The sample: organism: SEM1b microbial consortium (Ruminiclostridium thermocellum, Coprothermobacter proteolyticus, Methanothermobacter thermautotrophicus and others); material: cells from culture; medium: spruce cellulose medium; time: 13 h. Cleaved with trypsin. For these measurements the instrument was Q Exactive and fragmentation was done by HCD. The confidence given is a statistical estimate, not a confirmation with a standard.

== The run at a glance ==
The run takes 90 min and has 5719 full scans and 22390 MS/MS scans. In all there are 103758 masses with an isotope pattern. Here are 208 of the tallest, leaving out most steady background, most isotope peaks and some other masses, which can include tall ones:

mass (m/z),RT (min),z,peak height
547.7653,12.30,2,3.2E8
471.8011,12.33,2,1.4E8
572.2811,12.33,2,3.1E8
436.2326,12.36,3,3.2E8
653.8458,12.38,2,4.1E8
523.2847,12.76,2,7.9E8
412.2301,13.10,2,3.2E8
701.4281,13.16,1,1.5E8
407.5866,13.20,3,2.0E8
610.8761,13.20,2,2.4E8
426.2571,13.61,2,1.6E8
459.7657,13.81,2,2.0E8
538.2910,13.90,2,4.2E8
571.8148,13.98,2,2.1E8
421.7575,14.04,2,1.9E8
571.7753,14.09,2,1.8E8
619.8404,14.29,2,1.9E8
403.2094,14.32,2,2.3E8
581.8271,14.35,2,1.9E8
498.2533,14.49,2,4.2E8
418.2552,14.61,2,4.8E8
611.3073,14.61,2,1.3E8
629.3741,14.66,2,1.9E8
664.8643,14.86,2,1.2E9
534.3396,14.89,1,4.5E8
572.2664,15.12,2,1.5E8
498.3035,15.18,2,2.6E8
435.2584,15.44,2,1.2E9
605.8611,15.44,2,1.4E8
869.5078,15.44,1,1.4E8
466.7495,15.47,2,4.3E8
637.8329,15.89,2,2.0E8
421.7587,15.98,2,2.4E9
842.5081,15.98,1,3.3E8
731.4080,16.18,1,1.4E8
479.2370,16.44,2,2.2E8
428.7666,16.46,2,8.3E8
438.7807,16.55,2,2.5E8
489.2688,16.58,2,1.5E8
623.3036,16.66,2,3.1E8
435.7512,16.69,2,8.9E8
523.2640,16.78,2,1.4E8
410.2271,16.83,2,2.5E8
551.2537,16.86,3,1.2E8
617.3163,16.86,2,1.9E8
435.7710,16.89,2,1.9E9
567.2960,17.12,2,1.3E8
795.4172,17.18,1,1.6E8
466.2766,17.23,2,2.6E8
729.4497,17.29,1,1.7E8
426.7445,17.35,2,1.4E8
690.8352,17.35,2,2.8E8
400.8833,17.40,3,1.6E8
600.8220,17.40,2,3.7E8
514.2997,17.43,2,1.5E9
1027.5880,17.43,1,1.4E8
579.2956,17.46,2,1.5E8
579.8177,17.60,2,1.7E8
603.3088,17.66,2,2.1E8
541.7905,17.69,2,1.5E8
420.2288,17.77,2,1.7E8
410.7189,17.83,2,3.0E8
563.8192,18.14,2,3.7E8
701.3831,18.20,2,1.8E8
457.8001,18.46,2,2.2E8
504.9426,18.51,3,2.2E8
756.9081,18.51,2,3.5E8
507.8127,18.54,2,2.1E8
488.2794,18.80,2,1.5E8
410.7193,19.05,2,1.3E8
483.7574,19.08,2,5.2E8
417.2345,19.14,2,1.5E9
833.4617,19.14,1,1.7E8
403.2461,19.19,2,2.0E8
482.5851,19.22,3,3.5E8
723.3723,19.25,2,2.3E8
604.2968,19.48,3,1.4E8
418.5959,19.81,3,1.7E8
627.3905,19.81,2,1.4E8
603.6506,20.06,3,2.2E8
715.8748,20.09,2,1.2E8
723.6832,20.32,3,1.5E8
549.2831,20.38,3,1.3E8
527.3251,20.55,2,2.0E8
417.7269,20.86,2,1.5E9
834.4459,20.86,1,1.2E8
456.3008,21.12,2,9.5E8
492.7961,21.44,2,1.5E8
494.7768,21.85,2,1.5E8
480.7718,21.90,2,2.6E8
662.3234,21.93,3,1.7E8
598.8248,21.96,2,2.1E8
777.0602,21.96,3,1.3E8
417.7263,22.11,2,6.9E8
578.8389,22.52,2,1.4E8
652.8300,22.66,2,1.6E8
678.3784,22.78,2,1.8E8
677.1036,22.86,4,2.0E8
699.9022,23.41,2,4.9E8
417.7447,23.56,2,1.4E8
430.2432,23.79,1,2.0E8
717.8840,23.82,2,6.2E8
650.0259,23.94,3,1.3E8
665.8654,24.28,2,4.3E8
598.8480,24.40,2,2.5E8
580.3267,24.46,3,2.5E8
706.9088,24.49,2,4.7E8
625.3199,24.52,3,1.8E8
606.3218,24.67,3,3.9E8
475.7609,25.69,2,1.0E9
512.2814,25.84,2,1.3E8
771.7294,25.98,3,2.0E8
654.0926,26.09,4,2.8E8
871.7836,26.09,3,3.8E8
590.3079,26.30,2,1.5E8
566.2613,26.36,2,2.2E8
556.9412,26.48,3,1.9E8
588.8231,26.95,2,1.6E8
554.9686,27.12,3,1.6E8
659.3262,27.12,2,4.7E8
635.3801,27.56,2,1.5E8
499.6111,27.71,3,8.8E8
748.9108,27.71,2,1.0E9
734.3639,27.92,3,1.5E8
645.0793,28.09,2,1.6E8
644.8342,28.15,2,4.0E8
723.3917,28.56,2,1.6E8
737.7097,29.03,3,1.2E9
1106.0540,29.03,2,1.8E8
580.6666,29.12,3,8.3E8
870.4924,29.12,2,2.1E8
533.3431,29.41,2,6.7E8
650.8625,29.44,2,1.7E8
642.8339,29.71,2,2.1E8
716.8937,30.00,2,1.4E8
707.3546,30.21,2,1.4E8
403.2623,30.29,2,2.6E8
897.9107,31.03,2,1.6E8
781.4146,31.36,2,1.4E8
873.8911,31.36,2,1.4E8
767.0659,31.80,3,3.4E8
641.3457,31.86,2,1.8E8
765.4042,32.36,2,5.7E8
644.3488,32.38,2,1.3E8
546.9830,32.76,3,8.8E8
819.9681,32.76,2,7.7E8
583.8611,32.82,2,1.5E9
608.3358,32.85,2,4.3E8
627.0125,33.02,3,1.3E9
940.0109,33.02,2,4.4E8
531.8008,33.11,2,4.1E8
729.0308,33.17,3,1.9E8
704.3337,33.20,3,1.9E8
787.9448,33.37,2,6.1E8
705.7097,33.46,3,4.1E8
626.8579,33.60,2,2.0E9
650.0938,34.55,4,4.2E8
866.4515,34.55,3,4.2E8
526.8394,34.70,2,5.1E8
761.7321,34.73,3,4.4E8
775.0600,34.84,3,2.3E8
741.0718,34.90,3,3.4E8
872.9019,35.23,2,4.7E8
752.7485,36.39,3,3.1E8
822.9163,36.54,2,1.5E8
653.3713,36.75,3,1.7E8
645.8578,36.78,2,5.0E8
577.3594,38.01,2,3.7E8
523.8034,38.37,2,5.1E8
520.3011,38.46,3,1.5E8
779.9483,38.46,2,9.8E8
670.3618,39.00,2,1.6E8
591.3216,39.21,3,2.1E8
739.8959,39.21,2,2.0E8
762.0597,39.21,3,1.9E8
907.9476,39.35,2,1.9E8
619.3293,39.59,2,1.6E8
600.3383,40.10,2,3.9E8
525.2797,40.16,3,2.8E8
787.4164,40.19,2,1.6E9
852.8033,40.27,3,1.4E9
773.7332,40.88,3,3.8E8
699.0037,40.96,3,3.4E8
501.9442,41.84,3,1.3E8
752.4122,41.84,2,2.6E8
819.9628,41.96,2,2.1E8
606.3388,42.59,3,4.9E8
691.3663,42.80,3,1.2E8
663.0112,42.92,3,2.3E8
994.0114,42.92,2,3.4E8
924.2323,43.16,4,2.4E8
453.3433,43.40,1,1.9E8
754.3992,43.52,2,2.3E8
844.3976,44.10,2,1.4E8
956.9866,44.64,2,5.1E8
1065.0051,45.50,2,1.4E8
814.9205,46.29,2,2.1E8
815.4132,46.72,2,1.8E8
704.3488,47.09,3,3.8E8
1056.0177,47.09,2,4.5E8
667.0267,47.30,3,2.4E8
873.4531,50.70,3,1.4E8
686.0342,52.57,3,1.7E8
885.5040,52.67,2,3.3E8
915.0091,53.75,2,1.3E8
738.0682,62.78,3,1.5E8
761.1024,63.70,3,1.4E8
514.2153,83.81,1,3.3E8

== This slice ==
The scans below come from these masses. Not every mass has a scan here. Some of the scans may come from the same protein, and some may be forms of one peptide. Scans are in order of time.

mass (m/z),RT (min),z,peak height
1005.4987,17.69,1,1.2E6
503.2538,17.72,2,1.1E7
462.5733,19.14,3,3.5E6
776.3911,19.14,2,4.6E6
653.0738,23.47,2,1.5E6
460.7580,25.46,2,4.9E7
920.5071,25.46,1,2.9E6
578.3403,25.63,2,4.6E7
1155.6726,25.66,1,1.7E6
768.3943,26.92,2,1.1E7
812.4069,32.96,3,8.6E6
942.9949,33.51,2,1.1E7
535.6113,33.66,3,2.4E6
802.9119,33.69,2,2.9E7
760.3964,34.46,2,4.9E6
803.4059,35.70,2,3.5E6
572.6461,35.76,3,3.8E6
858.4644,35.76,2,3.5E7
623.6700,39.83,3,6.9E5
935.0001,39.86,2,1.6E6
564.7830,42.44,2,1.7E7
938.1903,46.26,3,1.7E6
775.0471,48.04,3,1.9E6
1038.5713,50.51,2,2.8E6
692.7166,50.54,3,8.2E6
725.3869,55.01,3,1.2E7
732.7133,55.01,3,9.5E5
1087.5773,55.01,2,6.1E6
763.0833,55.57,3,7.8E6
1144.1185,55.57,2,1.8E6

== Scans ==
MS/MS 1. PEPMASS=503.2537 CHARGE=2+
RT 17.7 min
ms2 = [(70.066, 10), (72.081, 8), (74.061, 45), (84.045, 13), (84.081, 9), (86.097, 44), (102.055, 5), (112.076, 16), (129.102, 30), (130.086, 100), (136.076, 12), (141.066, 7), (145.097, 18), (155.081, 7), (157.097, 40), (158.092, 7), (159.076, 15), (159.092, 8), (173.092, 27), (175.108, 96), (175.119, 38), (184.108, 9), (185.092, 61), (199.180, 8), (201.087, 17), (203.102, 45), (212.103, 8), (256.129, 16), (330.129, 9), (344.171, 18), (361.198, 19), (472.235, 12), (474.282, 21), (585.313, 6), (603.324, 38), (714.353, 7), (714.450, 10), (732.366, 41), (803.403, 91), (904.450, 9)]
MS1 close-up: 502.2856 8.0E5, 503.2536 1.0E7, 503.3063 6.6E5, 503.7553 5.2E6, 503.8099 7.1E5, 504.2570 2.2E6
Ions assigned:
175.12 y1
361.20 y2
474.28 y3
603.32 y4
732.37 y5
803.40 y6
904.45 y7
203.10 b2
158.09 y1-NH3
344.17 y2-NH3
585.31 y4-H2O
714.35 y5-H2O
185.09 b2-H2O
256.13 b3-H2O
74.06 a1
175.11 a2
145.10 internal TA-CO
155.08 internal TA-H2O
173.09 internal TA
201.09 internal AE
330.13 internal AEE
84.05 imm(E-H2O)
86.10 imm(L/I)
102.06 imm(E)
159.09 imm(W)
Possible identities:
1) TTAEEIWR, high, 99%
Protein: Cysteine synthase (Cthe_1840, A3DGI2, Acetivibrio thermocellus)

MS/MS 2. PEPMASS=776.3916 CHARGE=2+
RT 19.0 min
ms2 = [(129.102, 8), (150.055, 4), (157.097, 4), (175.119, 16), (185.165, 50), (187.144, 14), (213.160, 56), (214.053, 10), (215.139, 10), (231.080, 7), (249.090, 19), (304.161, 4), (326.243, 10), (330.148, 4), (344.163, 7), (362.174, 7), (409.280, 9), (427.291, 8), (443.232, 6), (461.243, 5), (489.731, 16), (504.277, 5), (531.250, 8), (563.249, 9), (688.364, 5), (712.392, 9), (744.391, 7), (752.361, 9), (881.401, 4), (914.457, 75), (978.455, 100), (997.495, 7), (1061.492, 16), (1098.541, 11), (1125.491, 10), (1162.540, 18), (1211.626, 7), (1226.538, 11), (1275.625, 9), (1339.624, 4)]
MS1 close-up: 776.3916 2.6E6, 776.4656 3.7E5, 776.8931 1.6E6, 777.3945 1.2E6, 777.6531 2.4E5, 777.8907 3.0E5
Ions assigned:
175.12 y1
304.16 y2
504.28 y4
752.36 y6
881.40 y7
978.46 y8
489.73 y8++
1125.49 y9
563.25 y9++
1226.54 y10
1339.62 y11
213.16 b2
326.24 b3
427.29 b4
688.36 y6-CH4SO
914.46 y8-CH4SO
1061.49 y9-CH4SO
531.25 y9-CH4SO++
1162.54 y10-CH4SO
1275.63 y11-CH4SO
409.28 b4-H2O
185.17 a2
744.39 prec-CH4SO++
187.14 internal LT-CO
215.14 internal LT
231.08 internal TM(ox)-H2O
249.09 internal TM(ox)
344.16 internal LTM(ox)-H2O
362.17 internal LTM(ox)
Possible identities:
1) VILTM(ox)PETM(ox)SIER, high, 99%
Protein: Cysteine synthase (Cthe_1840, A3DGI2, Acetivibrio thermocellus)

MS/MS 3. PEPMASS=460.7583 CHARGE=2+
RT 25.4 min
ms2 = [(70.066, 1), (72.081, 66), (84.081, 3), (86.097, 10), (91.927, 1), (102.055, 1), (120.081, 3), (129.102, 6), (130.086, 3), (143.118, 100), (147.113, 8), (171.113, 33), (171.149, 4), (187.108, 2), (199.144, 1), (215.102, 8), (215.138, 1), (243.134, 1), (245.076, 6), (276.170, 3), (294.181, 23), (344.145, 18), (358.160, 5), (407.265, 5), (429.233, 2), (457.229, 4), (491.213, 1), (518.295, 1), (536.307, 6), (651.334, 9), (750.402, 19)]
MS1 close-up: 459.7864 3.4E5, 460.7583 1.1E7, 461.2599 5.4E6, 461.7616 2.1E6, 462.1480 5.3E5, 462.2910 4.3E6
Ions assigned:
147.11 y1
294.18 y2
407.27 y3
536.31 y4
651.33 y5
750.40 y6
171.11 b2
129.10 y1-H2O
130.09 y1-NH3
276.17 y2-H2O
518.30 y4-H2O
143.12 a2
171.15 internal VV-CO
187.11 internal VD-CO
199.14 internal VV
215.10 internal VD
215.14 internal EI-CO
243.13 internal EI
245.08 internal DE
344.15 internal VDE
358.16 internal DEI
457.23 internal VDEI
72.08 imm(V)
84.08 imm(K-NH3)
86.10 imm(L/I)
102.06 imm(E)
120.08 imm(F)
Possible identities:
1) AVVDEIFK, high, 99%
Protein: Cysteine synthase (Cthe_1840, A3DGI2, Acetivibrio thermocellus)

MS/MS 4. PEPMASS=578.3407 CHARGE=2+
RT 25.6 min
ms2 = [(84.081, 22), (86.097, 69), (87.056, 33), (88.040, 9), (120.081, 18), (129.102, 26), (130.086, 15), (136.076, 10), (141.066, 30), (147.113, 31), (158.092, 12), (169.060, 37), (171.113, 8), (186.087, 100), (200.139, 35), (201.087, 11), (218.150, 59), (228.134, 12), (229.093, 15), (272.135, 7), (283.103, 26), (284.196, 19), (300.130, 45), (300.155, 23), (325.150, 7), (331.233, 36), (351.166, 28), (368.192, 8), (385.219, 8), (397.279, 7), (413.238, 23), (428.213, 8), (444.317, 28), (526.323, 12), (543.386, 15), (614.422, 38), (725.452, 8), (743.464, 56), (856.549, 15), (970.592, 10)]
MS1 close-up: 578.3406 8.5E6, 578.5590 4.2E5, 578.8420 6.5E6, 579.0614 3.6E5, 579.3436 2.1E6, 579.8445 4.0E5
Ions assigned:
147.11 y1
218.15 y2
331.23 y3
444.32 y4
543.39 y5
614.42 y6
743.46 y7
856.55 y8
970.59 y9
186.09 b2
300.13 b3
129.10 y1-H2O
130.09 y1-NH3
200.14 y2-H2O
725.45 y7-H2O
169.06 b2-NH3
283.10 b3-NH3
158.09 a2
272.14 a3
171.11 internal AV
201.09 internal EA
228.13 internal NL
229.09 internal NN
284.20 internal AVL
300.16 internal EAV
397.28 internal AVLI
413.24 internal LEAV
428.21 internal NLEA
84.08 imm(K-NH3)
86.10 imm(L/I)
87.06 imm(N)
Possible identities:
1) ANNLEAVLIAK, high, 99%
Protein: Cysteine synthase (Cthe_1840, A3DGI2, Acetivibrio thermocellus)

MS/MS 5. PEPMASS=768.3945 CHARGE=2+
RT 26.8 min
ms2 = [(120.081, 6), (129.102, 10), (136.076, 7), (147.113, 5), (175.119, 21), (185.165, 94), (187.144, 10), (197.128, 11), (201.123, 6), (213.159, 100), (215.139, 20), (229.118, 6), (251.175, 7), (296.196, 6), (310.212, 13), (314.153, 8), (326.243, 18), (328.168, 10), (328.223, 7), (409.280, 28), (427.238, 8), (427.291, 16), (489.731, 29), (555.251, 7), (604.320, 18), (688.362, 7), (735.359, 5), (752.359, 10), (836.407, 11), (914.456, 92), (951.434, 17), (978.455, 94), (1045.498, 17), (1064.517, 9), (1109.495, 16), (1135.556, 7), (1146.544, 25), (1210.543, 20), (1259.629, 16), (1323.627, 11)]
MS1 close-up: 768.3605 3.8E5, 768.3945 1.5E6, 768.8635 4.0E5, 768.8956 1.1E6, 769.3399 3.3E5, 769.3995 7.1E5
Compared with scan 2, the neutral mass is about 15.99 Da lighter. The peaks in common include that scan's b2, b3, b4, y1, y6, y8 and y8++. Moved by the same mass, divided by the ion's charge: scan 2's y9 to 1109.50, y9++ to 555.25, y10 to 1210.54, y11 to 1323.63.
Ions assigned:
175.12 y1
752.36 y6
978.46 y8
489.73 y8++
1109.50 y9
555.25 y9++
1210.54 y10
1323.63 y11
213.16 b2
326.24 b3
427.29 b4
688.36 y6-CH4SO
914.46 y8-CH4SO
1045.50 y9-CH4SO
1146.54 y10-CH4SO
1259.63 y11-CH4SO
409.28 b4-H2O
185.17 a2
187.14 internal LT-CO
197.13 internal LT-H2O
201.12 internal SI
215.14 internal LT
310.21 internal ILT-H2O
328.22 internal ILT
Possible identities:
1) VILTMPETM(ox)SIER, high, 99%
Protein: Cysteine synthase (Cthe_1840, A3DGI2, Acetivibrio thermocellus)

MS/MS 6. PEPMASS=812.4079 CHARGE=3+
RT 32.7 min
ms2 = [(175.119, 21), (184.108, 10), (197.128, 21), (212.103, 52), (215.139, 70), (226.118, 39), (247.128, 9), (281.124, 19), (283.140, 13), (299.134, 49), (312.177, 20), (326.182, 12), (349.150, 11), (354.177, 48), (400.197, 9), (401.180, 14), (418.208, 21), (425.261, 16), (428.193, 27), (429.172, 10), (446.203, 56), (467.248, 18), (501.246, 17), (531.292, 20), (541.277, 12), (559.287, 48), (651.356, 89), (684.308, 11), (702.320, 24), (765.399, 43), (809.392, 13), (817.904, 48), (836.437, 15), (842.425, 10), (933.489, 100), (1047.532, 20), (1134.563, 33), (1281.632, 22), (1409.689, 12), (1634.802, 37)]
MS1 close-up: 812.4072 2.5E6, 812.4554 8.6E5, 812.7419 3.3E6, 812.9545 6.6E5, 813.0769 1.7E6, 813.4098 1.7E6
Ions assigned:
175.12 y1
312.18 y2
425.26 y3
651.36 y5
326.18 y5++
765.40 y6
836.44 y7
933.49 y8
467.25 y8++
1047.53 y9
1134.56 y10
1281.63 y11
1409.69 y12
1634.80 y14
817.90 y14++
809.39 y14-NH3++
215.14 a2
184.11 internal PN-CO
212.10 internal PN
226.12 internal PQ
281.12 internal PNS-H2O
283.14 internal NPA
299.13 internal PNS
349.15 internal NSF
354.18 internal PQQ
446.20 internal PNSF
501.25 internal PQQF
559.29 internal PNSFI
702.32 internal PQQFSN
Possible identities:
1) EIPNSFIPQQFSNPANPEIHR, high, 99%
Protein: Cysteine synthase (Cthe_1840, A3DGI2, Acetivibrio thermocellus)

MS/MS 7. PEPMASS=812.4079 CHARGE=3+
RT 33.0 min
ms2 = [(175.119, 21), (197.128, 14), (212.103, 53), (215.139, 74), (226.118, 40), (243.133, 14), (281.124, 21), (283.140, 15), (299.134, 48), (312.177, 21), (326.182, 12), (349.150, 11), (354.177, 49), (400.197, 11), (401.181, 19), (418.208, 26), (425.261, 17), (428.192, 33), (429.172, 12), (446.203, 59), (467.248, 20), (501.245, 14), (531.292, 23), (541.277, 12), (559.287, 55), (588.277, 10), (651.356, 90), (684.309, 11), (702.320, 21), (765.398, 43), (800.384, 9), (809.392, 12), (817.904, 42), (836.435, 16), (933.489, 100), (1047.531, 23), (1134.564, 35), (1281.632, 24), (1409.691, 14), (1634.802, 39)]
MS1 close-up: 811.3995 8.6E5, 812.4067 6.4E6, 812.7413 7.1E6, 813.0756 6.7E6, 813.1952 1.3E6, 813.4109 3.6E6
Same precursor as scan 6 and at about the same time. Recurring here: scan 6's y8, y8++, y9, y10, y11, y12, y14 and y14++.
Ions assigned:
175.12 y1
312.18 y2
425.26 y3
651.36 y5
326.18 y5++
765.40 y6
836.44 y7
933.49 y8
467.25 y8++
1047.53 y9
1134.56 y10
1281.63 y11
1409.69 y12
1634.80 y14
817.90 y14++
243.13 b2
809.39 y14-NH3++
215.14 a2
212.10 internal PN
226.12 internal PQ
281.12 internal PNS-H2O
283.14 internal NPA
299.13 internal PNS
349.15 internal NSF
354.18 internal PQQ
446.20 internal PNSF
501.25 internal PQQF
559.29 internal PNSFI
588.28 internal PQQFS
702.32 internal PQQFSN
Possible identities:
1) EIPNSFIPQQFSNPANPEIHR, high, 99%
Protein: Cysteine synthase (Cthe_1840, A3DGI2, Acetivibrio thermocellus)

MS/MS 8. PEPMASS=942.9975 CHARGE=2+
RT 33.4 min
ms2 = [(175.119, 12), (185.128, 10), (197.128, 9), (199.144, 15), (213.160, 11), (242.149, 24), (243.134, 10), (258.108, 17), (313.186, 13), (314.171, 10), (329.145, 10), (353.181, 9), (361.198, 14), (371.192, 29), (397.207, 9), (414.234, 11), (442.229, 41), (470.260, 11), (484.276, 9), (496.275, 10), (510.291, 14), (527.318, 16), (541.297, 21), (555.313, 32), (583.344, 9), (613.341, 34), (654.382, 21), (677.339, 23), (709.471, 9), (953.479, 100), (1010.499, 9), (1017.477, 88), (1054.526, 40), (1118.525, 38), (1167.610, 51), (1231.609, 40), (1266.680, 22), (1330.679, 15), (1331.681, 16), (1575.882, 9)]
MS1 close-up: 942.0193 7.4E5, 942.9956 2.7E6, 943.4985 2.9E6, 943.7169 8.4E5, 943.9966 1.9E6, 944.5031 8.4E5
Ions assigned:
175.12 y1
677.34 y7
1017.48 y11
1118.53 y12
1231.61 y13
1330.68 y14
185.13 b2
242.15 b3
313.19 b4
442.23 b5
555.31 b6
654.38 b7
613.34 y7-CH4SO
953.48 y11-CH4SO
1054.53 y12-CH4SO
1167.61 y13-CH4SO
1266.68 y14-CH4SO
414.23 a5
527.32 a6
213.16 internal LV
243.13 internal EL
258.11 internal GAE
314.17 internal AEL
371.19 internal LGAE
1331.68 y14 iso1
Possible identities:
1) ALGAELVLTPGADGM(ox)GGAIR, high, 99%
Protein: Cysteine synthase (Cthe_1840, A3DGI2, Acetivibrio thermocellus)

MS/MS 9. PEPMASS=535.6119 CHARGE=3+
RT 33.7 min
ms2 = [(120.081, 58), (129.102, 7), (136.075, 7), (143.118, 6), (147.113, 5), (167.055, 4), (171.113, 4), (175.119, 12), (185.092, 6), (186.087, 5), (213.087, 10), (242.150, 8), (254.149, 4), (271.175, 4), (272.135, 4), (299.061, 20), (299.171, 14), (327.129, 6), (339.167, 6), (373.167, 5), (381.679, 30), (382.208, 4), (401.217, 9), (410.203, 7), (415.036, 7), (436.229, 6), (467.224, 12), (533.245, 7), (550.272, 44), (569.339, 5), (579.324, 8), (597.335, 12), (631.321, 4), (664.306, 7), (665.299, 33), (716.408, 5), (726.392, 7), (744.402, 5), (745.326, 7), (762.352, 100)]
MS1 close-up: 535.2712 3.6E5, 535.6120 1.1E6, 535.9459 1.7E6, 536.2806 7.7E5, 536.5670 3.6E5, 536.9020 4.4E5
Ions assigned:
175.12 y1
436.23 y3
550.27 y4
665.30 y5
762.35 y6
381.68 y6++
242.15 b2
299.17 b3
597.34 b7
744.40 b8
272.14 y2-NH3
533.25 y4-NH3
745.33 y6-NH3
373.17 y6-NH3++
579.32 b7-H2O
726.39 b8-H2O
271.18 a3
569.34 a7
716.41 a8
143.12 internal GI-CO
171.11 internal GI
185.09 internal PD-CO
186.09 internal QG
213.09 internal PD
327.13 internal PDN
401.22 internal GFVP
120.08 imm(F)
Possible identities:
1) IQGIGAGFVPDNFNR, high, 99%
Protein: Cysteine synthase (Cthe_1840, A3DGI2, Acetivibrio thermocellus)

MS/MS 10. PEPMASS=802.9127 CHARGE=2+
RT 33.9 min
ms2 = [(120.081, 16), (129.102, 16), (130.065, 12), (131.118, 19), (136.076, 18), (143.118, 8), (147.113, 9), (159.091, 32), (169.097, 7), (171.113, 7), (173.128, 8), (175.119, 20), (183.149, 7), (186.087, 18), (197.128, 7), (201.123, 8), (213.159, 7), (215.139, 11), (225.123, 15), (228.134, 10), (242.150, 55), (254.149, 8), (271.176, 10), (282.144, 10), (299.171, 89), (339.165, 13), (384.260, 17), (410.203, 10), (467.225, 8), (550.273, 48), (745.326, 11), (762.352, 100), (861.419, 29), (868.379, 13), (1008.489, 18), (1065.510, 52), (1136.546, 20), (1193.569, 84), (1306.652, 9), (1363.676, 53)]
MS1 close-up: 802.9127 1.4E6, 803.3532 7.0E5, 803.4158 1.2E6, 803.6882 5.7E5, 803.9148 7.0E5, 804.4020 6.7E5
The same neutral mass as scan 9, in a different charge state and at about the same time. Shared peaks include scan 9's b2, b3, y1, y4 and y6.
Ions assigned:
175.12 y1
550.27 y4
762.35 y6
861.42 y7
1008.49 y8
1065.51 y9
1136.55 y10
1193.57 y11
1306.65 y12
1363.68 y13
242.15 b2
299.17 b3
745.33 y6-NH3
225.12 b2-NH3
282.14 b3-NH3
271.18 a3
143.12 internal GI-CO
171.11 internal GI
186.09 internal QG
197.13 internal VP
228.13 internal GIG
120.08 imm(F)
Possible identities:
1) IQGIGAGFVPDNFNR, high, 99%
Protein: Cysteine synthase (Cthe_1840, A3DGI2, Acetivibrio thermocellus)

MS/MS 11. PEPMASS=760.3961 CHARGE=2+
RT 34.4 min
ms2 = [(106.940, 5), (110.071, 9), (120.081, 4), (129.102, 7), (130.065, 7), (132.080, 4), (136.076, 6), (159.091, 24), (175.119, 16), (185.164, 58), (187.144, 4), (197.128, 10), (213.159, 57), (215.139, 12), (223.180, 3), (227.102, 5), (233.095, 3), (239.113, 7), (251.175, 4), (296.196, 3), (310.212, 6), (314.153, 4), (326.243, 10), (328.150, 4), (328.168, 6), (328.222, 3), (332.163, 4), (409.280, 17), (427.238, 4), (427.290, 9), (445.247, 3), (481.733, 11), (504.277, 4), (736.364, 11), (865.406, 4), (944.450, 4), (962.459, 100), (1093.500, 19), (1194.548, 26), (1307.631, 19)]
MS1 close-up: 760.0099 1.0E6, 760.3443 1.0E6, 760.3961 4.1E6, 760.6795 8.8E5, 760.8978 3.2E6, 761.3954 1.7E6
Compared with scan 5, the neutral mass is about 16.00 Da lighter. Shared peaks include scan 5's b2, b3, b4 and y1. Shifted by that mass, divided by the ion's charge: scan 5's y6 to 736.36, y8 to 962.46, y8++ to 481.73, y9 to 1093.50, y10 to 1194.55.
Ions assigned:
175.12 y1
504.28 y4
736.36 y6
865.41 y7
962.46 y8
481.73 y8++
1093.50 y9
1194.55 y10
1307.63 y11
213.16 b2
326.24 b3
427.29 b4
944.45 y8-H2O
409.28 b4-H2O
185.16 a2
187.14 internal LT-CO
197.13 internal LT-H2O
215.14 internal LT
227.10 internal PE
233.10 internal TM
310.21 internal ILT-H2O
314.15 internal MSI-H2O
328.15 internal PET
328.22 internal ILT
332.16 internal MSI
Possible identities:
1) VILTMPETMSIER, high, 99%
Protein: Cysteine synthase (Cthe_1840, A3DGI2, Acetivibrio thermocellus)

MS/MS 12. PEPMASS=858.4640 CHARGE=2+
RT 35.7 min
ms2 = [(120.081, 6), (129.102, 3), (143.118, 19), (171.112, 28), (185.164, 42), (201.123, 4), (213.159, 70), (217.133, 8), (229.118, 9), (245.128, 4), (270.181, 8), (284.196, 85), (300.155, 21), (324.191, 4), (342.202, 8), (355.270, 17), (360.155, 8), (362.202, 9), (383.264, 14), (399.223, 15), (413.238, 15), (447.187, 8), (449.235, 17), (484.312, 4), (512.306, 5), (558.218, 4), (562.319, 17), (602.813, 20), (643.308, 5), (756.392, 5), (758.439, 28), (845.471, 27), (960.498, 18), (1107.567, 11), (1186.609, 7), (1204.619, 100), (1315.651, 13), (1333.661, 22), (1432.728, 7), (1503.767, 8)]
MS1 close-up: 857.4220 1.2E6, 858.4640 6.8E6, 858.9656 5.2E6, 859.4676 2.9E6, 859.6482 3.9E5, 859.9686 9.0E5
Ions assigned:
362.20 y4
449.24 y5
562.32 y6
758.44 y8
845.47 y9
960.50 y10
1107.57 y11
1204.62 y12
602.81 y12++
1333.66 y13
1432.73 y14
1503.77 y15
213.16 b2
284.20 b3
383.26 b4
512.31 b5
129.10 y1-H2O
1186.61 y12-H2O
1315.65 y13-H2O
185.16 a2
355.27 a4
484.31 a5
143.12 internal VA-CO
171.11 internal VA
201.12 internal LS
217.13 internal PF-CO
229.12 internal VE
245.13 internal PF
270.18 internal VAV
300.16 internal AVE
360.16 internal PFD
399.22 internal VAVE
447.19 internal PFDS
643.31 internal PFDSPV
120.08 imm(F)
Possible identities:
1) IVAVEPFDSPVLSGGTK, high, 99%
Protein: Cysteine synthase (Cthe_1840, A3DGI2, Acetivibrio thermocellus)

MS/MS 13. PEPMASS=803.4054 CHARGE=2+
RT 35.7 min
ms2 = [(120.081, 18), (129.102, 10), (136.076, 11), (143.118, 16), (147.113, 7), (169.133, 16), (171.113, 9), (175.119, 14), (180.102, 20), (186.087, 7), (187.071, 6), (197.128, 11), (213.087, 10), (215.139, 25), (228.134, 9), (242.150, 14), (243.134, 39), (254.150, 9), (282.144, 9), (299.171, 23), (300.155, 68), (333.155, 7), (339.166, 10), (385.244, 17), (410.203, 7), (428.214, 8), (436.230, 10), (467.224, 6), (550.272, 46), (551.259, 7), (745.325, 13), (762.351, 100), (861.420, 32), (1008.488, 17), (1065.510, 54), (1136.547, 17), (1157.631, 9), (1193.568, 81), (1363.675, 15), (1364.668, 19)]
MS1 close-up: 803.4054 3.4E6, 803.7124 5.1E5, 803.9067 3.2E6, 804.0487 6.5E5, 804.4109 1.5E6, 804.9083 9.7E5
Relative to scan 9, the neutral mass is about 0.98 Da heavier. Shared peaks include that scan's y1, y3, y4 and y6. Moved by the same mass: that scan's b2 to 243.13, b3 to 300.16.
Ions assigned:
175.12 y1
436.23 y3
550.27 y4
762.35 y6
861.42 y7
1008.49 y8
1065.51 y9
1136.55 y10
1193.57 y11
1363.68 y13
243.13 b2
300.16 b3
745.33 y6-NH3
282.14 b3-H2O
215.14 a2
143.12 internal GI-CO
169.13 internal VP-CO
171.11 internal GI
186.09 internal GAG
187.07 internal Q(deam)G
197.13 internal VP
213.09 internal PD
228.13 internal GIG
242.15 internal IGA
299.17 internal GIGA
333.16 internal GAGF
120.08 imm(F)
1364.67 y13 iso1
Possible identities:
1) IQ(deam)GIGAGFVPDNFNR, fairly high, 95%
Protein: Cysteine synthase (Cthe_1840, A3DGI2, Acetivibrio thermocellus)

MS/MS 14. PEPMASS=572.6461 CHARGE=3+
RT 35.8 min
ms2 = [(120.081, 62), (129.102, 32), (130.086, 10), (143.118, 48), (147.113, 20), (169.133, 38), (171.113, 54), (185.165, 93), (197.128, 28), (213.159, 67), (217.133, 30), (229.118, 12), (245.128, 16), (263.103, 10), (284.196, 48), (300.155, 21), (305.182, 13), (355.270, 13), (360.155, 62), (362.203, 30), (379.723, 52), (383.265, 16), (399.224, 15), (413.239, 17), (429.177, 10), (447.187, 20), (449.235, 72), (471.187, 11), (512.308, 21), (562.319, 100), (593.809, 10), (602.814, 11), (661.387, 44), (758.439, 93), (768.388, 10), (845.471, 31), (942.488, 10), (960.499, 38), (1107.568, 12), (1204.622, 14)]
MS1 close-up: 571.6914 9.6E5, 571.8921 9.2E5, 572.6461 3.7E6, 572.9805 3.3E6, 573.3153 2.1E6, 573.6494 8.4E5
Same neutral mass as scan 12, at another charge and at about the same time. The peaks in common include that scan's y5, y6, y8, y9, y10, y11, y12 and y12++.
Ions assigned:
147.11 y1
305.18 y3
362.20 y4
449.24 y5
562.32 y6
661.39 y7
758.44 y8
379.72 y8++
845.47 y9
960.50 y10
1107.57 y11
1204.62 y12
602.81 y12++
213.16 b2
284.20 b3
383.27 b4
512.31 b5
129.10 y1-H2O
130.09 y1-NH3
942.49 y10-H2O
593.81 y12-H2O++
185.17 a2
355.27 a4
143.12 internal VA-CO
169.13 internal PV-CO
171.11 internal VA
197.13 internal PV
217.13 internal PF-CO
229.12 internal VE
245.13 internal PF
263.10 internal FD
300.16 internal AVE
360.16 internal PFD
399.22 internal VAVE
447.19 internal PFDS
120.08 imm(F)
Possible identities:
1) IVAVEPFDSPVLSGGTK, high, 99%
Protein: Cysteine synthase (Cthe_1840, A3DGI2, Acetivibrio thermocellus)

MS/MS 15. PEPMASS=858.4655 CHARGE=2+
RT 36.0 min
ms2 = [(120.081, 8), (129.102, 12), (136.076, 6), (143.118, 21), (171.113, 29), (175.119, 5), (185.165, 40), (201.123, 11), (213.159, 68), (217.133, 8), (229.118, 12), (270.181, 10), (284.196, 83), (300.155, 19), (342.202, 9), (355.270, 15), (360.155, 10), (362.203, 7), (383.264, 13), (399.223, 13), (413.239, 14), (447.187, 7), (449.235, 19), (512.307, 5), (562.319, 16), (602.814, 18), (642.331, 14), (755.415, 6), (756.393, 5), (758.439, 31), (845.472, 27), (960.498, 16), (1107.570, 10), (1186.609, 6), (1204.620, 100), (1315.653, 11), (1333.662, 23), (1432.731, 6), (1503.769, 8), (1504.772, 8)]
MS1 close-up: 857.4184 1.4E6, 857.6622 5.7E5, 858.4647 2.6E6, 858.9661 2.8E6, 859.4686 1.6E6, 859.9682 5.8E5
The same neutral mass as scan 14, in a different charge state and at about the same time. The peaks in common include that scan's y5, y6, y8, y9, y10, y11, y12 and y12++.
Ions assigned:
362.20 y4
449.24 y5
562.32 y6
758.44 y8
845.47 y9
960.50 y10
1107.57 y11
1204.62 y12
602.81 y12++
1333.66 y13
1432.73 y14
1503.77 y15
213.16 b2
284.20 b3
383.26 b4
512.31 b5
129.10 y1-H2O
1186.61 y12-H2O
1315.65 y13-H2O
185.17 a2
355.27 a4
143.12 internal VA-CO
171.11 internal VA
201.12 internal LS
229.12 internal VE
270.18 internal VAV
300.16 internal AVE
360.16 internal PFD
399.22 internal VAVE
447.19 internal PFDS
120.08 imm(F)
1504.77 y15 iso1
Possible identities:
1) IVAVEPFDSPVLSGGTK, high, 99%
Protein: Cysteine synthase (Cthe_1840, A3DGI2, Acetivibrio thermocellus)

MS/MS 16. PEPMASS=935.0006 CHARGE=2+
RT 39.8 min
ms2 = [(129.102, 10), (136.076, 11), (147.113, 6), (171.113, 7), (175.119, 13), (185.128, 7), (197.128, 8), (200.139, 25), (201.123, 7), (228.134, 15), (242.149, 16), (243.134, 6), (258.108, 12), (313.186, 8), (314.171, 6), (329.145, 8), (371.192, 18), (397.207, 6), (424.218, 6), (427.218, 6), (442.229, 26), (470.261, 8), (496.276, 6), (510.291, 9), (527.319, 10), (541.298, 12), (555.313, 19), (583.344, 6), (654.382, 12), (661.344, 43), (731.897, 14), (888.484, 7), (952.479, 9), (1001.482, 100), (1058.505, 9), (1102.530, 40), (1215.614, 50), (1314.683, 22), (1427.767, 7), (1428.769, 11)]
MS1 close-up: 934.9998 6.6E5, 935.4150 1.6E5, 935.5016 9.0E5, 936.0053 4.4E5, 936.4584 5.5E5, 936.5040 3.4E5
Compared with scan 8, this peptide measures about 15.99 Da lighter. Recurring here: that scan's b2, b3, b4, b5, b6, b7 and y1. Moved by the same mass: scan 8's y7 to 661.34, y11 to 1001.48, y12 to 1102.53, y13 to 1215.61, y14 to 1314.68.
Ions assigned:
175.12 y1
661.34 y7
1001.48 y11
1102.53 y12
1215.61 y13
1314.68 y14
1427.77 y15
185.13 b2
242.15 b3
313.19 b4
442.23 b5
555.31 b6
654.38 b7
424.22 b5-H2O
527.32 a6
171.11 internal LG
243.13 internal EL
258.11 internal GAE
314.17 internal AEL
371.19 internal LGAE
1428.77 y15 iso1
Possible identities:
1) ALGAELVLTPGADGMGGAIR, high, 99%
Protein: Cysteine synthase (Cthe_1840, A3DGI2, Acetivibrio thermocellus)

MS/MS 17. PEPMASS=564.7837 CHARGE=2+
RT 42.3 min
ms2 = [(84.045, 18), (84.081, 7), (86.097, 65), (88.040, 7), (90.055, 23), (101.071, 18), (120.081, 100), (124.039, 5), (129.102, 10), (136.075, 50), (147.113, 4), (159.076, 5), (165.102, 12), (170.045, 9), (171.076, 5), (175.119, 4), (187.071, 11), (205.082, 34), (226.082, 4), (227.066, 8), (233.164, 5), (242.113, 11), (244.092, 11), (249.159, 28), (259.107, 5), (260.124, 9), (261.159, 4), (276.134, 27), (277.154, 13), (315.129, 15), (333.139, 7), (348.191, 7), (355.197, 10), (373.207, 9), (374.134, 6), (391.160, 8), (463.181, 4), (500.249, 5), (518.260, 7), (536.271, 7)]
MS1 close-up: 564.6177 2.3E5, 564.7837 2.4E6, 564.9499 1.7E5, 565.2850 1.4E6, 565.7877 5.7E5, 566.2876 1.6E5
Ions assigned:
90.06 y1
205.08 y2
333.14 y3
277.15 b2
536.27 b5
187.07 y2-H2O
315.13 y3-H2O
463.18 y4-NH3
518.26 b5-H2O
249.16 a2
233.16 internal LF-CO
242.11 internal STA-H2O
244.09 internal QD
260.12 internal STA
261.16 internal LF
276.13 internal FQ
373.21 internal LSTA
391.16 internal FQD
84.05 imm(Q-NH3)
86.10 imm(L/I)
88.04 imm(D)
101.07 imm(Q)
120.08 imm(F)
136.08 imm(Y)
Possible identities:
1) YLSTALFQDA, high, 99%
Protein: Cysteine synthase (Cthe_1840, A3DGI2, Acetivibrio thermocellus)

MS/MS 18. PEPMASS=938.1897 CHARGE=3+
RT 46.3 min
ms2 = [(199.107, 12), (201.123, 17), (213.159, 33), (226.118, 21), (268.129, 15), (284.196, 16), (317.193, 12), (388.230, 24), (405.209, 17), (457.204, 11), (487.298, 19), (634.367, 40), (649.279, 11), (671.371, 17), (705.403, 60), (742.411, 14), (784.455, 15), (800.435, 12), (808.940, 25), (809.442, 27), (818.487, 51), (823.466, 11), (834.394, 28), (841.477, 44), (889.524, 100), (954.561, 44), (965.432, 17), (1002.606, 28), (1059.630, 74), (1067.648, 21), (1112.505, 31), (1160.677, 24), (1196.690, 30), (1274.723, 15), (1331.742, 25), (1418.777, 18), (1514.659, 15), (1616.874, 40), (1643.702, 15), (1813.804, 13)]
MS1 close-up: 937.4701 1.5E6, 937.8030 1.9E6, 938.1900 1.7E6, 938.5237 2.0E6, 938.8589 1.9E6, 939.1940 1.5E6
Ions assigned:
317.19 y3
388.23 y4
487.30 y5
634.37 y6
705.40 y7
818.49 y8
889.52 y9
1002.61 y10
1059.63 y11
1160.68 y12
1274.72 y13
1331.74 y14
1418.78 y15
1616.87 y17
808.94 y17++
284.20 b3
742.41 b7
841.48 b8
954.56 b9
1067.65 b10
1196.69 b11
823.47 b8-H2O
199.11 internal PT
201.12 internal TV
213.16 internal VI
457.20 internal PTSGN
809.44 y17++ iso1
Possible identities:
1) GIINKDTVIIEPTSGNTGIALAFVAAAR, high, 99%
Protein: Cysteine synthase (Cthe_1840, A3DGI2, Acetivibrio thermocellus)

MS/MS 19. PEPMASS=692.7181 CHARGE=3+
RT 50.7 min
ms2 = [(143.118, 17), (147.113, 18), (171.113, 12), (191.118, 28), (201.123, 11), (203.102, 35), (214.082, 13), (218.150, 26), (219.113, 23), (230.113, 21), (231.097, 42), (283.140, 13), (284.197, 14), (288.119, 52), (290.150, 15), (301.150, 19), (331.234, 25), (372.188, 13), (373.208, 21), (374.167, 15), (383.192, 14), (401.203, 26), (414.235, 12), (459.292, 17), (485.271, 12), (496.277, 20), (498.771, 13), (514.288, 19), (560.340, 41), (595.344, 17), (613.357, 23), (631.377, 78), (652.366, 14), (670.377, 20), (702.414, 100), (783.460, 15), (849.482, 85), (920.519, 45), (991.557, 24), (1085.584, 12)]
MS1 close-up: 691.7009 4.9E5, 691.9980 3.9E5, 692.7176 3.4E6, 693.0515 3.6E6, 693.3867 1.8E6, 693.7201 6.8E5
Ions assigned:
147.11 y1
218.15 y2
331.23 y3
459.29 y4
560.34 y5
631.38 y6
702.41 y7
849.48 y8
920.52 y9
991.56 y10
496.28 y10++
231.10 b2
288.12 b3
401.20 b4
514.29 b5
613.36 b6
670.38 b7
783.46 b8
1085.58 b12
201.12 y2-NH3
383.19 b4-H2O
595.34 b6-H2O
652.37 b7-H2O
203.10 a2
373.21 a4
143.12 internal GL-CO
171.11 internal GL
191.12 internal AF-CO
219.11 internal AF
230.11 internal TQ
283.14 internal ATQ-H2O
284.20 internal GLL
290.15 internal AAF
301.15 internal ATQ
372.19 internal AATQ
414.24 internal ATQI
Possible identities:
1) TEGLLVGISSGAAAFAATQIAK, high, 99%
Protein: Cysteine synthase (Cthe_1840, A3DGI2, Acetivibrio thermocellus)

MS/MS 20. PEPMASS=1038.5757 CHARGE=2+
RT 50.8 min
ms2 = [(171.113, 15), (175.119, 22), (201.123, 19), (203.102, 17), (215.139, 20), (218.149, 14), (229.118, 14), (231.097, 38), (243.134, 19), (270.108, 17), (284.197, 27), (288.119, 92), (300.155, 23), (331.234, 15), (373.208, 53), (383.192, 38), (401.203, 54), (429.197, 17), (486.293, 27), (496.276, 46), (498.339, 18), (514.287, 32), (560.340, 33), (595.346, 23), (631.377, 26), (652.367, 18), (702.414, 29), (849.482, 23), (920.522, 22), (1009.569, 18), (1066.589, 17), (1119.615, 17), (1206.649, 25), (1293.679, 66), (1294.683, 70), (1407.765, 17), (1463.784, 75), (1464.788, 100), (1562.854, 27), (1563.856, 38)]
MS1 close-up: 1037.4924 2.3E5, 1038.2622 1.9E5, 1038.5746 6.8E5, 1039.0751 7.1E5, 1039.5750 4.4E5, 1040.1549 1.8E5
Same neutral mass as scan 19, at another charge and at about the same time. The peaks in common include that scan's b5, y2, y3, y5, y6, y7, y8 and y9.
Ions assigned:
218.15 y2
331.23 y3
560.34 y5
631.38 y6
702.41 y7
849.48 y8
920.52 y9
1119.62 y12
1206.65 y13
1293.68 y14
1463.78 y16
1562.85 y17
231.10 b2
288.12 b3
401.20 b4
514.29 b5
201.12 y2-NH3
270.11 b3-H2O
383.19 b4-H2O
496.28 b5-H2O
595.35 b6-H2O
652.37 b7-H2O
203.10 a2
373.21 a4
486.29 a5
171.11 internal GL
284.20 internal GLL
300.16 internal EGL
1294.68 y14 iso1
1464.79 y16 iso1
1563.86 y17 iso1
Possible identities:
1) TEGLLVGISSGAAAFAATQIAK, high, 99%
Protein: Cysteine synthase (Cthe_1840, A3DGI2, Acetivibrio thermocellus)

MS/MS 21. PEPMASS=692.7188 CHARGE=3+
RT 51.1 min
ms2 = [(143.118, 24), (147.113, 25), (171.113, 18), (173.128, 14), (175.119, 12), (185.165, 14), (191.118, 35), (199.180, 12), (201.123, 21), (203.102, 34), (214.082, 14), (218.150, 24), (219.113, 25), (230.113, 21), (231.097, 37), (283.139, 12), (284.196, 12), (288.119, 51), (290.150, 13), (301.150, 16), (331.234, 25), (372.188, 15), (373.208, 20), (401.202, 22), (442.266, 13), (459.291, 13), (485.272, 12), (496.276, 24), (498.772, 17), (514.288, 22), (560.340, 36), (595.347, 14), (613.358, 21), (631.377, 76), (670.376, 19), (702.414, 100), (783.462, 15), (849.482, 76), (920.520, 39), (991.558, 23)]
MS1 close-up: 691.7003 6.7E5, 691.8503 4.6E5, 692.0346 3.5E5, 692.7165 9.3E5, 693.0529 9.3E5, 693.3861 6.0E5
Same precursor as scan 19 and at about the same time. Recurring here: scan 19's y4, y5, y6, y7, y8, y9, y10 and y10++.
Ions assigned:
147.11 y1
218.15 y2
331.23 y3
459.29 y4
560.34 y5
631.38 y6
702.41 y7
849.48 y8
920.52 y9
991.56 y10
496.28 y10++
231.10 b2
288.12 b3
401.20 b4
514.29 b5
613.36 b6
670.38 b7
783.46 b8
201.12 y2-NH3
442.27 y4-NH3
595.35 b6-H2O
203.10 a2
373.21 a4
143.12 internal GL-CO
171.11 internal GL
191.12 internal AF-CO
219.11 internal AF
230.11 internal TQ
283.14 internal ATQ-H2O
284.20 internal GLL
290.15 internal AAF
301.15 internal ATQ
372.19 internal AATQ
Possible identities:
1) TEGLLVGISSGAAAFAATQIAK, high, 99%
Protein: Cysteine synthase (Cthe_1840, A3DGI2, Acetivibrio thermocellus)

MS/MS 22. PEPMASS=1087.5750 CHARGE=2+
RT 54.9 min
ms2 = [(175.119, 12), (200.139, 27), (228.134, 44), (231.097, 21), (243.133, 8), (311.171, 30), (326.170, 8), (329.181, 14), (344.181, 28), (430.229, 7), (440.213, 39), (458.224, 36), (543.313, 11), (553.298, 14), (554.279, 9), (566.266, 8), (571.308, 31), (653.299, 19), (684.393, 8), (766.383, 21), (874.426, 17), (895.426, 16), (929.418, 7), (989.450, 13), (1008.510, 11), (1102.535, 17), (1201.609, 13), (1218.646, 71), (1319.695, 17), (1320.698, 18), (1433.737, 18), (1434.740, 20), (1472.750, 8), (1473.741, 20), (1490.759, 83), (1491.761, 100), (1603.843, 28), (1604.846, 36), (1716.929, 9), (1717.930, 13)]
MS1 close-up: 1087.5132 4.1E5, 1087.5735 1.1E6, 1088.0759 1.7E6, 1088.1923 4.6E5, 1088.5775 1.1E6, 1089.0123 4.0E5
Ions assigned:
175.12 y1
566.27 y4
653.30 y5
766.38 y6
895.43 y7
1008.51 y8
1218.65 y10
1319.70 y11
1433.74 y12
1490.76 y13
1603.84 y14
1716.93 y15
228.13 b2
329.18 b3
458.22 b4
571.31 b5
684.39 b6
1201.61 y10-NH3
1472.75 y13-H2O
1473.74 y13-NH3
311.17 b3-H2O
440.21 b4-H2O
553.30 b5-H2O
554.28 b5-NH3
200.14 a2
430.23 a4
543.31 a5
231.10 internal TE
243.13 internal EL
326.17 internal LTE-H2O
344.18 internal LTE
1320.70 y11 iso1
1434.74 y12 iso1
1491.76 y13 iso1
1604.85 y14 iso1
1717.93 y15 iso1
Possible identities:
1) NLTELIGNTPLLELSNYNR, high, 99%
Protein: Cysteine synthase (Cthe_1840, A3DGI2, Acetivibrio thermocellus)

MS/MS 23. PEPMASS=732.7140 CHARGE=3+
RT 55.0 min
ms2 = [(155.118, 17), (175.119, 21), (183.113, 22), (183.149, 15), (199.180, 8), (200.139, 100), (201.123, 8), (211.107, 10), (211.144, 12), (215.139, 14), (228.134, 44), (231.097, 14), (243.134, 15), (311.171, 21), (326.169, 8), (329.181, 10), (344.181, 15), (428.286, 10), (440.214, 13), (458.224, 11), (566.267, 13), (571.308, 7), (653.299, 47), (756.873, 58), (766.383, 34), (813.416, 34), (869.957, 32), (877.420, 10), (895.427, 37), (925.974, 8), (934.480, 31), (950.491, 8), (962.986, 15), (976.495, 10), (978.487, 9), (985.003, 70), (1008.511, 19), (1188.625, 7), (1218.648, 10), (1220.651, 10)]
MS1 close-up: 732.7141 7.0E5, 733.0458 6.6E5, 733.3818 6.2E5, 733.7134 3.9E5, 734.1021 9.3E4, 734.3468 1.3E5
Ions assigned: no assignments
Possible identities: not identified

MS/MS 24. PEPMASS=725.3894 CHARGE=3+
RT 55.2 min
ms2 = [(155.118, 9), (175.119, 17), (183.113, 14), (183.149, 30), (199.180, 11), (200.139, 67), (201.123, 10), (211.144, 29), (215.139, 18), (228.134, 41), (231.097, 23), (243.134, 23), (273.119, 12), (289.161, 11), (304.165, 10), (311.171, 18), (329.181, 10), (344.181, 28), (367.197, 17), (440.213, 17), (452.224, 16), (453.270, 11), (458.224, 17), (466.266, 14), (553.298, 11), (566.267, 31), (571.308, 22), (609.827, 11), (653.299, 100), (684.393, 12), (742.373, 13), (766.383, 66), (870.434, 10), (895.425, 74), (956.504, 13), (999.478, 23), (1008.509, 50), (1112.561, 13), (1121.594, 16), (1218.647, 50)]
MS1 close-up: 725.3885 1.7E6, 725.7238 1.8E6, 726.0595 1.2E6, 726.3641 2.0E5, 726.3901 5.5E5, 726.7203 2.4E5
Same neutral mass as scan 22, at another charge and at about the same time. Shared peaks include scan 22's b6, y1, y4, y5, y6, y7, y8 and y10.
Ions assigned:
175.12 y1
289.16 y2
452.22 y3
566.27 y4
653.30 y5
766.38 y6
895.43 y7
1008.51 y8
1121.59 y9
1218.65 y10
609.83 y10++
228.13 b2
329.18 b3
458.22 b4
571.31 b5
684.39 b6
956.50 b9
311.17 b3-H2O
440.21 b4-H2O
553.30 b5-H2O
200.14 a2
183.11 internal LS-H2O
183.15 internal PL-CO
201.12 internal LS
211.14 internal PL
215.14 internal LT
231.10 internal TE
243.13 internal EL
273.12 internal GNT
344.18 internal LTE
453.27 internal PLLE
Possible identities:
1) NLTELIGNTPLLELSNYNR, high, 99%
Protein: Cysteine synthase (Cthe_1840, A3DGI2, Acetivibrio thermocellus)

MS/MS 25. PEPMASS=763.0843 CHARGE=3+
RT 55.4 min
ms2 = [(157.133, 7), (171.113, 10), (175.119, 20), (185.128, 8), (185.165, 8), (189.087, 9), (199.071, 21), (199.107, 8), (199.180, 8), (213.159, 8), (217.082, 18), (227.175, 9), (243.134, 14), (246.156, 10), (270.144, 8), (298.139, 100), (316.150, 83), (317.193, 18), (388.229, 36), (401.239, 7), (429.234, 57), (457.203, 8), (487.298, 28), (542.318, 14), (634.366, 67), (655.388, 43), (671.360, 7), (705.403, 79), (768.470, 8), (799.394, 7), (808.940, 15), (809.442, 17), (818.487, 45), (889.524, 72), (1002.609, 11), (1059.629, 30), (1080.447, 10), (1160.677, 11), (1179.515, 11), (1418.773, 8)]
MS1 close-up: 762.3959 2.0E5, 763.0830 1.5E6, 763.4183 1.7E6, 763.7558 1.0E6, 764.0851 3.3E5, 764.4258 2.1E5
Relative to scan 18, the neutral mass is about 525.32 Da lighter. The peaks in common include that scan's y7, y8, y9, y10, y11, y12, y15 and y17++. Moved by the same mass: that scan's b9 to 429.23 (b4 here), b10 to 542.32 (b5 here), b11 to 671.36 (b6 here).
Ions assigned:
175.12 y1
246.16 y2
317.19 y3
388.23 y4
487.30 y5
634.37 y6
705.40 y7
818.49 y8
889.52 y9
1002.61 y10
1059.63 y11
1160.68 y12
1418.77 y15
808.94 y17++
217.08 b2
316.15 b3
429.23 b4
542.32 b5
671.36 b6
199.07 b2-H2O
298.14 b3-H2O
189.09 a2
401.24 a4
157.13 internal IA-CO
171.11 internal GI
185.13 internal IA
185.17 internal VI-CO
199.11 internal PT
199.18 internal II-CO
213.16 internal VI
227.18 internal II
243.13 internal IE
457.20 internal PTSGN
809.44 y17++ iso1
Possible identities:
1) DTVIIEPTSGNTGIALAFVAAAR, high, 99%
Protein: Cysteine synthase (Cthe_1840, A3DGI2, Acetivibrio thermocellus)

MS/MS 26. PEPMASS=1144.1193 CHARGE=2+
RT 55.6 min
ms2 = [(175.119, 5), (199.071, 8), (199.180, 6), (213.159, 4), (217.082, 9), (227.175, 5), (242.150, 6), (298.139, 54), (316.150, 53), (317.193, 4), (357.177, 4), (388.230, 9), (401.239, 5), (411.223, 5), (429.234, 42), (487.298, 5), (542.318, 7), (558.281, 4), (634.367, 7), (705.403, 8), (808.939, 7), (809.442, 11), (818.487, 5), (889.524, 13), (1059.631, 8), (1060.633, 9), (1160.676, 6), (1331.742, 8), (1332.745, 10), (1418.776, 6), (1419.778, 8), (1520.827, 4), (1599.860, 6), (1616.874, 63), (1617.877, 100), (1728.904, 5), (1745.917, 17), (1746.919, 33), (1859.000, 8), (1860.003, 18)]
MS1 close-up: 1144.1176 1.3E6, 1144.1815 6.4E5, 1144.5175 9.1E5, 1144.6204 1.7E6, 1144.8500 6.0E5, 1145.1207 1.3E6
Same neutral mass as scan 25, at another charge and at about the same time. Shared peaks include scan 25's y6, y7, y8, y9, y11, y12, y15 and y17++.
Ions assigned:
175.12 y1
317.19 y3
388.23 y4
487.30 y5
634.37 y6
705.40 y7
818.49 y8
889.52 y9
1059.63 y11
1160.68 y12
1331.74 y14
1418.78 y15
1616.87 y17
808.94 y17++
1745.92 y18
1859.00 y19
217.08 b2
316.15 b3
429.23 b4
542.32 b5
1599.86 y17-NH3
1728.90 y18-NH3
199.07 b2-H2O
298.14 b3-H2O
411.22 b4-H2O
401.24 a4
199.18 internal II-CO
213.16 internal VI
227.18 internal II
242.15 internal GIA
809.44 y17++ iso1
1060.63 y11 iso1
1332.75 y14 iso1
1419.78 y15 iso1
1617.88 y17 iso1
1746.92 y18 iso1
Possible identities:
1) DTVIIEPTSGNTGIALAFVAAAR, high, 99%
Protein: Cysteine synthase (Cthe_1840, A3DGI2, Acetivibrio thermocellus)

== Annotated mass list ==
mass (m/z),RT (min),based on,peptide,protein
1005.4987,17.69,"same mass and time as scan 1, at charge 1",TTAEEIWR,Cysteine synthase (A3DGI2)
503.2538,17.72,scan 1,TTAEEIWR,Cysteine synthase (A3DGI2)
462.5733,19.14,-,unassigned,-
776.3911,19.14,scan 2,VILTM(ox)PETM(ox)SIER,Cysteine synthase (A3DGI2)
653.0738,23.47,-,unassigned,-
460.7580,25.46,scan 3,AVVDEIFK,Cysteine synthase (A3DGI2)
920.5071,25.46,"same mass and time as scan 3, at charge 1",AVVDEIFK,Cysteine synthase (A3DGI2)
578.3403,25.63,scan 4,ANNLEAVLIAK,Cysteine synthase (A3DGI2)
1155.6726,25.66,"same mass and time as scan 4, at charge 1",ANNLEAVLIAK,Cysteine synthase (A3DGI2)
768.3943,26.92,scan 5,VILTMPETM(ox)SIER,Cysteine synthase (A3DGI2)
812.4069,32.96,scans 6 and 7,EIPNSFIPQQFSNPANPEIHR,Cysteine synthase (A3DGI2)
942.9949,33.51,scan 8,ALGAELVLTPGADGM(ox)GGAIR,Cysteine synthase (A3DGI2)
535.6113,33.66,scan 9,IQGIGAGFVPDNFNR,Cysteine synthase (A3DGI2)
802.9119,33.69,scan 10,IQGIGAGFVPDNFNR,Cysteine synthase (A3DGI2)
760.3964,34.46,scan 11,VILTMPETMSIER,Cysteine synthase (A3DGI2)
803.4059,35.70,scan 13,IQ(deam)GIGAGFVPDNFNR,Cysteine synthase (A3DGI2)
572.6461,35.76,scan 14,IVAVEPFDSPVLSGGTK,Cysteine synthase (A3DGI2)
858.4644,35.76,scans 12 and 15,IVAVEPFDSPVLSGGTK,Cysteine synthase (A3DGI2)
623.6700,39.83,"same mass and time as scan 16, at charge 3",ALGAELVLTPGADGMGGAIR,Cysteine synthase (A3DGI2)
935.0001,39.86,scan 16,ALGAELVLTPGADGMGGAIR,Cysteine synthase (A3DGI2)
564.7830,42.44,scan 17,YLSTALFQDA,Cysteine synthase (A3DGI2)
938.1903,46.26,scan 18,GIINKDTVIIEPTSGNTGIALAFVAAAR,Cysteine synthase (A3DGI2)
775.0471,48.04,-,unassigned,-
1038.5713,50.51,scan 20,TEGLLVGISSGAAAFAATQIAK,Cysteine synthase (A3DGI2)
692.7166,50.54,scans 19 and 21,TEGLLVGISSGAAAFAATQIAK,Cysteine synthase (A3DGI2)
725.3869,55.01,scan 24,NLTELIGNTPLLELSNYNR,Cysteine synthase (A3DGI2)
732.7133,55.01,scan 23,unassigned,-
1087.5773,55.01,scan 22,NLTELIGNTPLLELSNYNR,Cysteine synthase (A3DGI2)
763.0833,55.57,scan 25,DTVIIEPTSGNTGIALAFVAAAR,Cysteine synthase (A3DGI2)
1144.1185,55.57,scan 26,DTVIIEPTSGNTGIALAFVAAAR,Cysteine synthase (A3DGI2)

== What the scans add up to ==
- Scans 1, 2, 3, 4, 5, 6, 7, 8, 9, 10, 11, 12, 13, 14, 15, 16, 17, 18, 19, 20, 21, 22, 24, 25 and 26: 13 peptides of Cysteine synthase (Cthe_1840, A3DGI2, Acetivibrio thermocellus). These scans cover residues 7-36, 62-89, 93-105, 111-130, 138-158, 160-167, 202-218, 223-245, 261-282 and 302-311 of its 311 residues.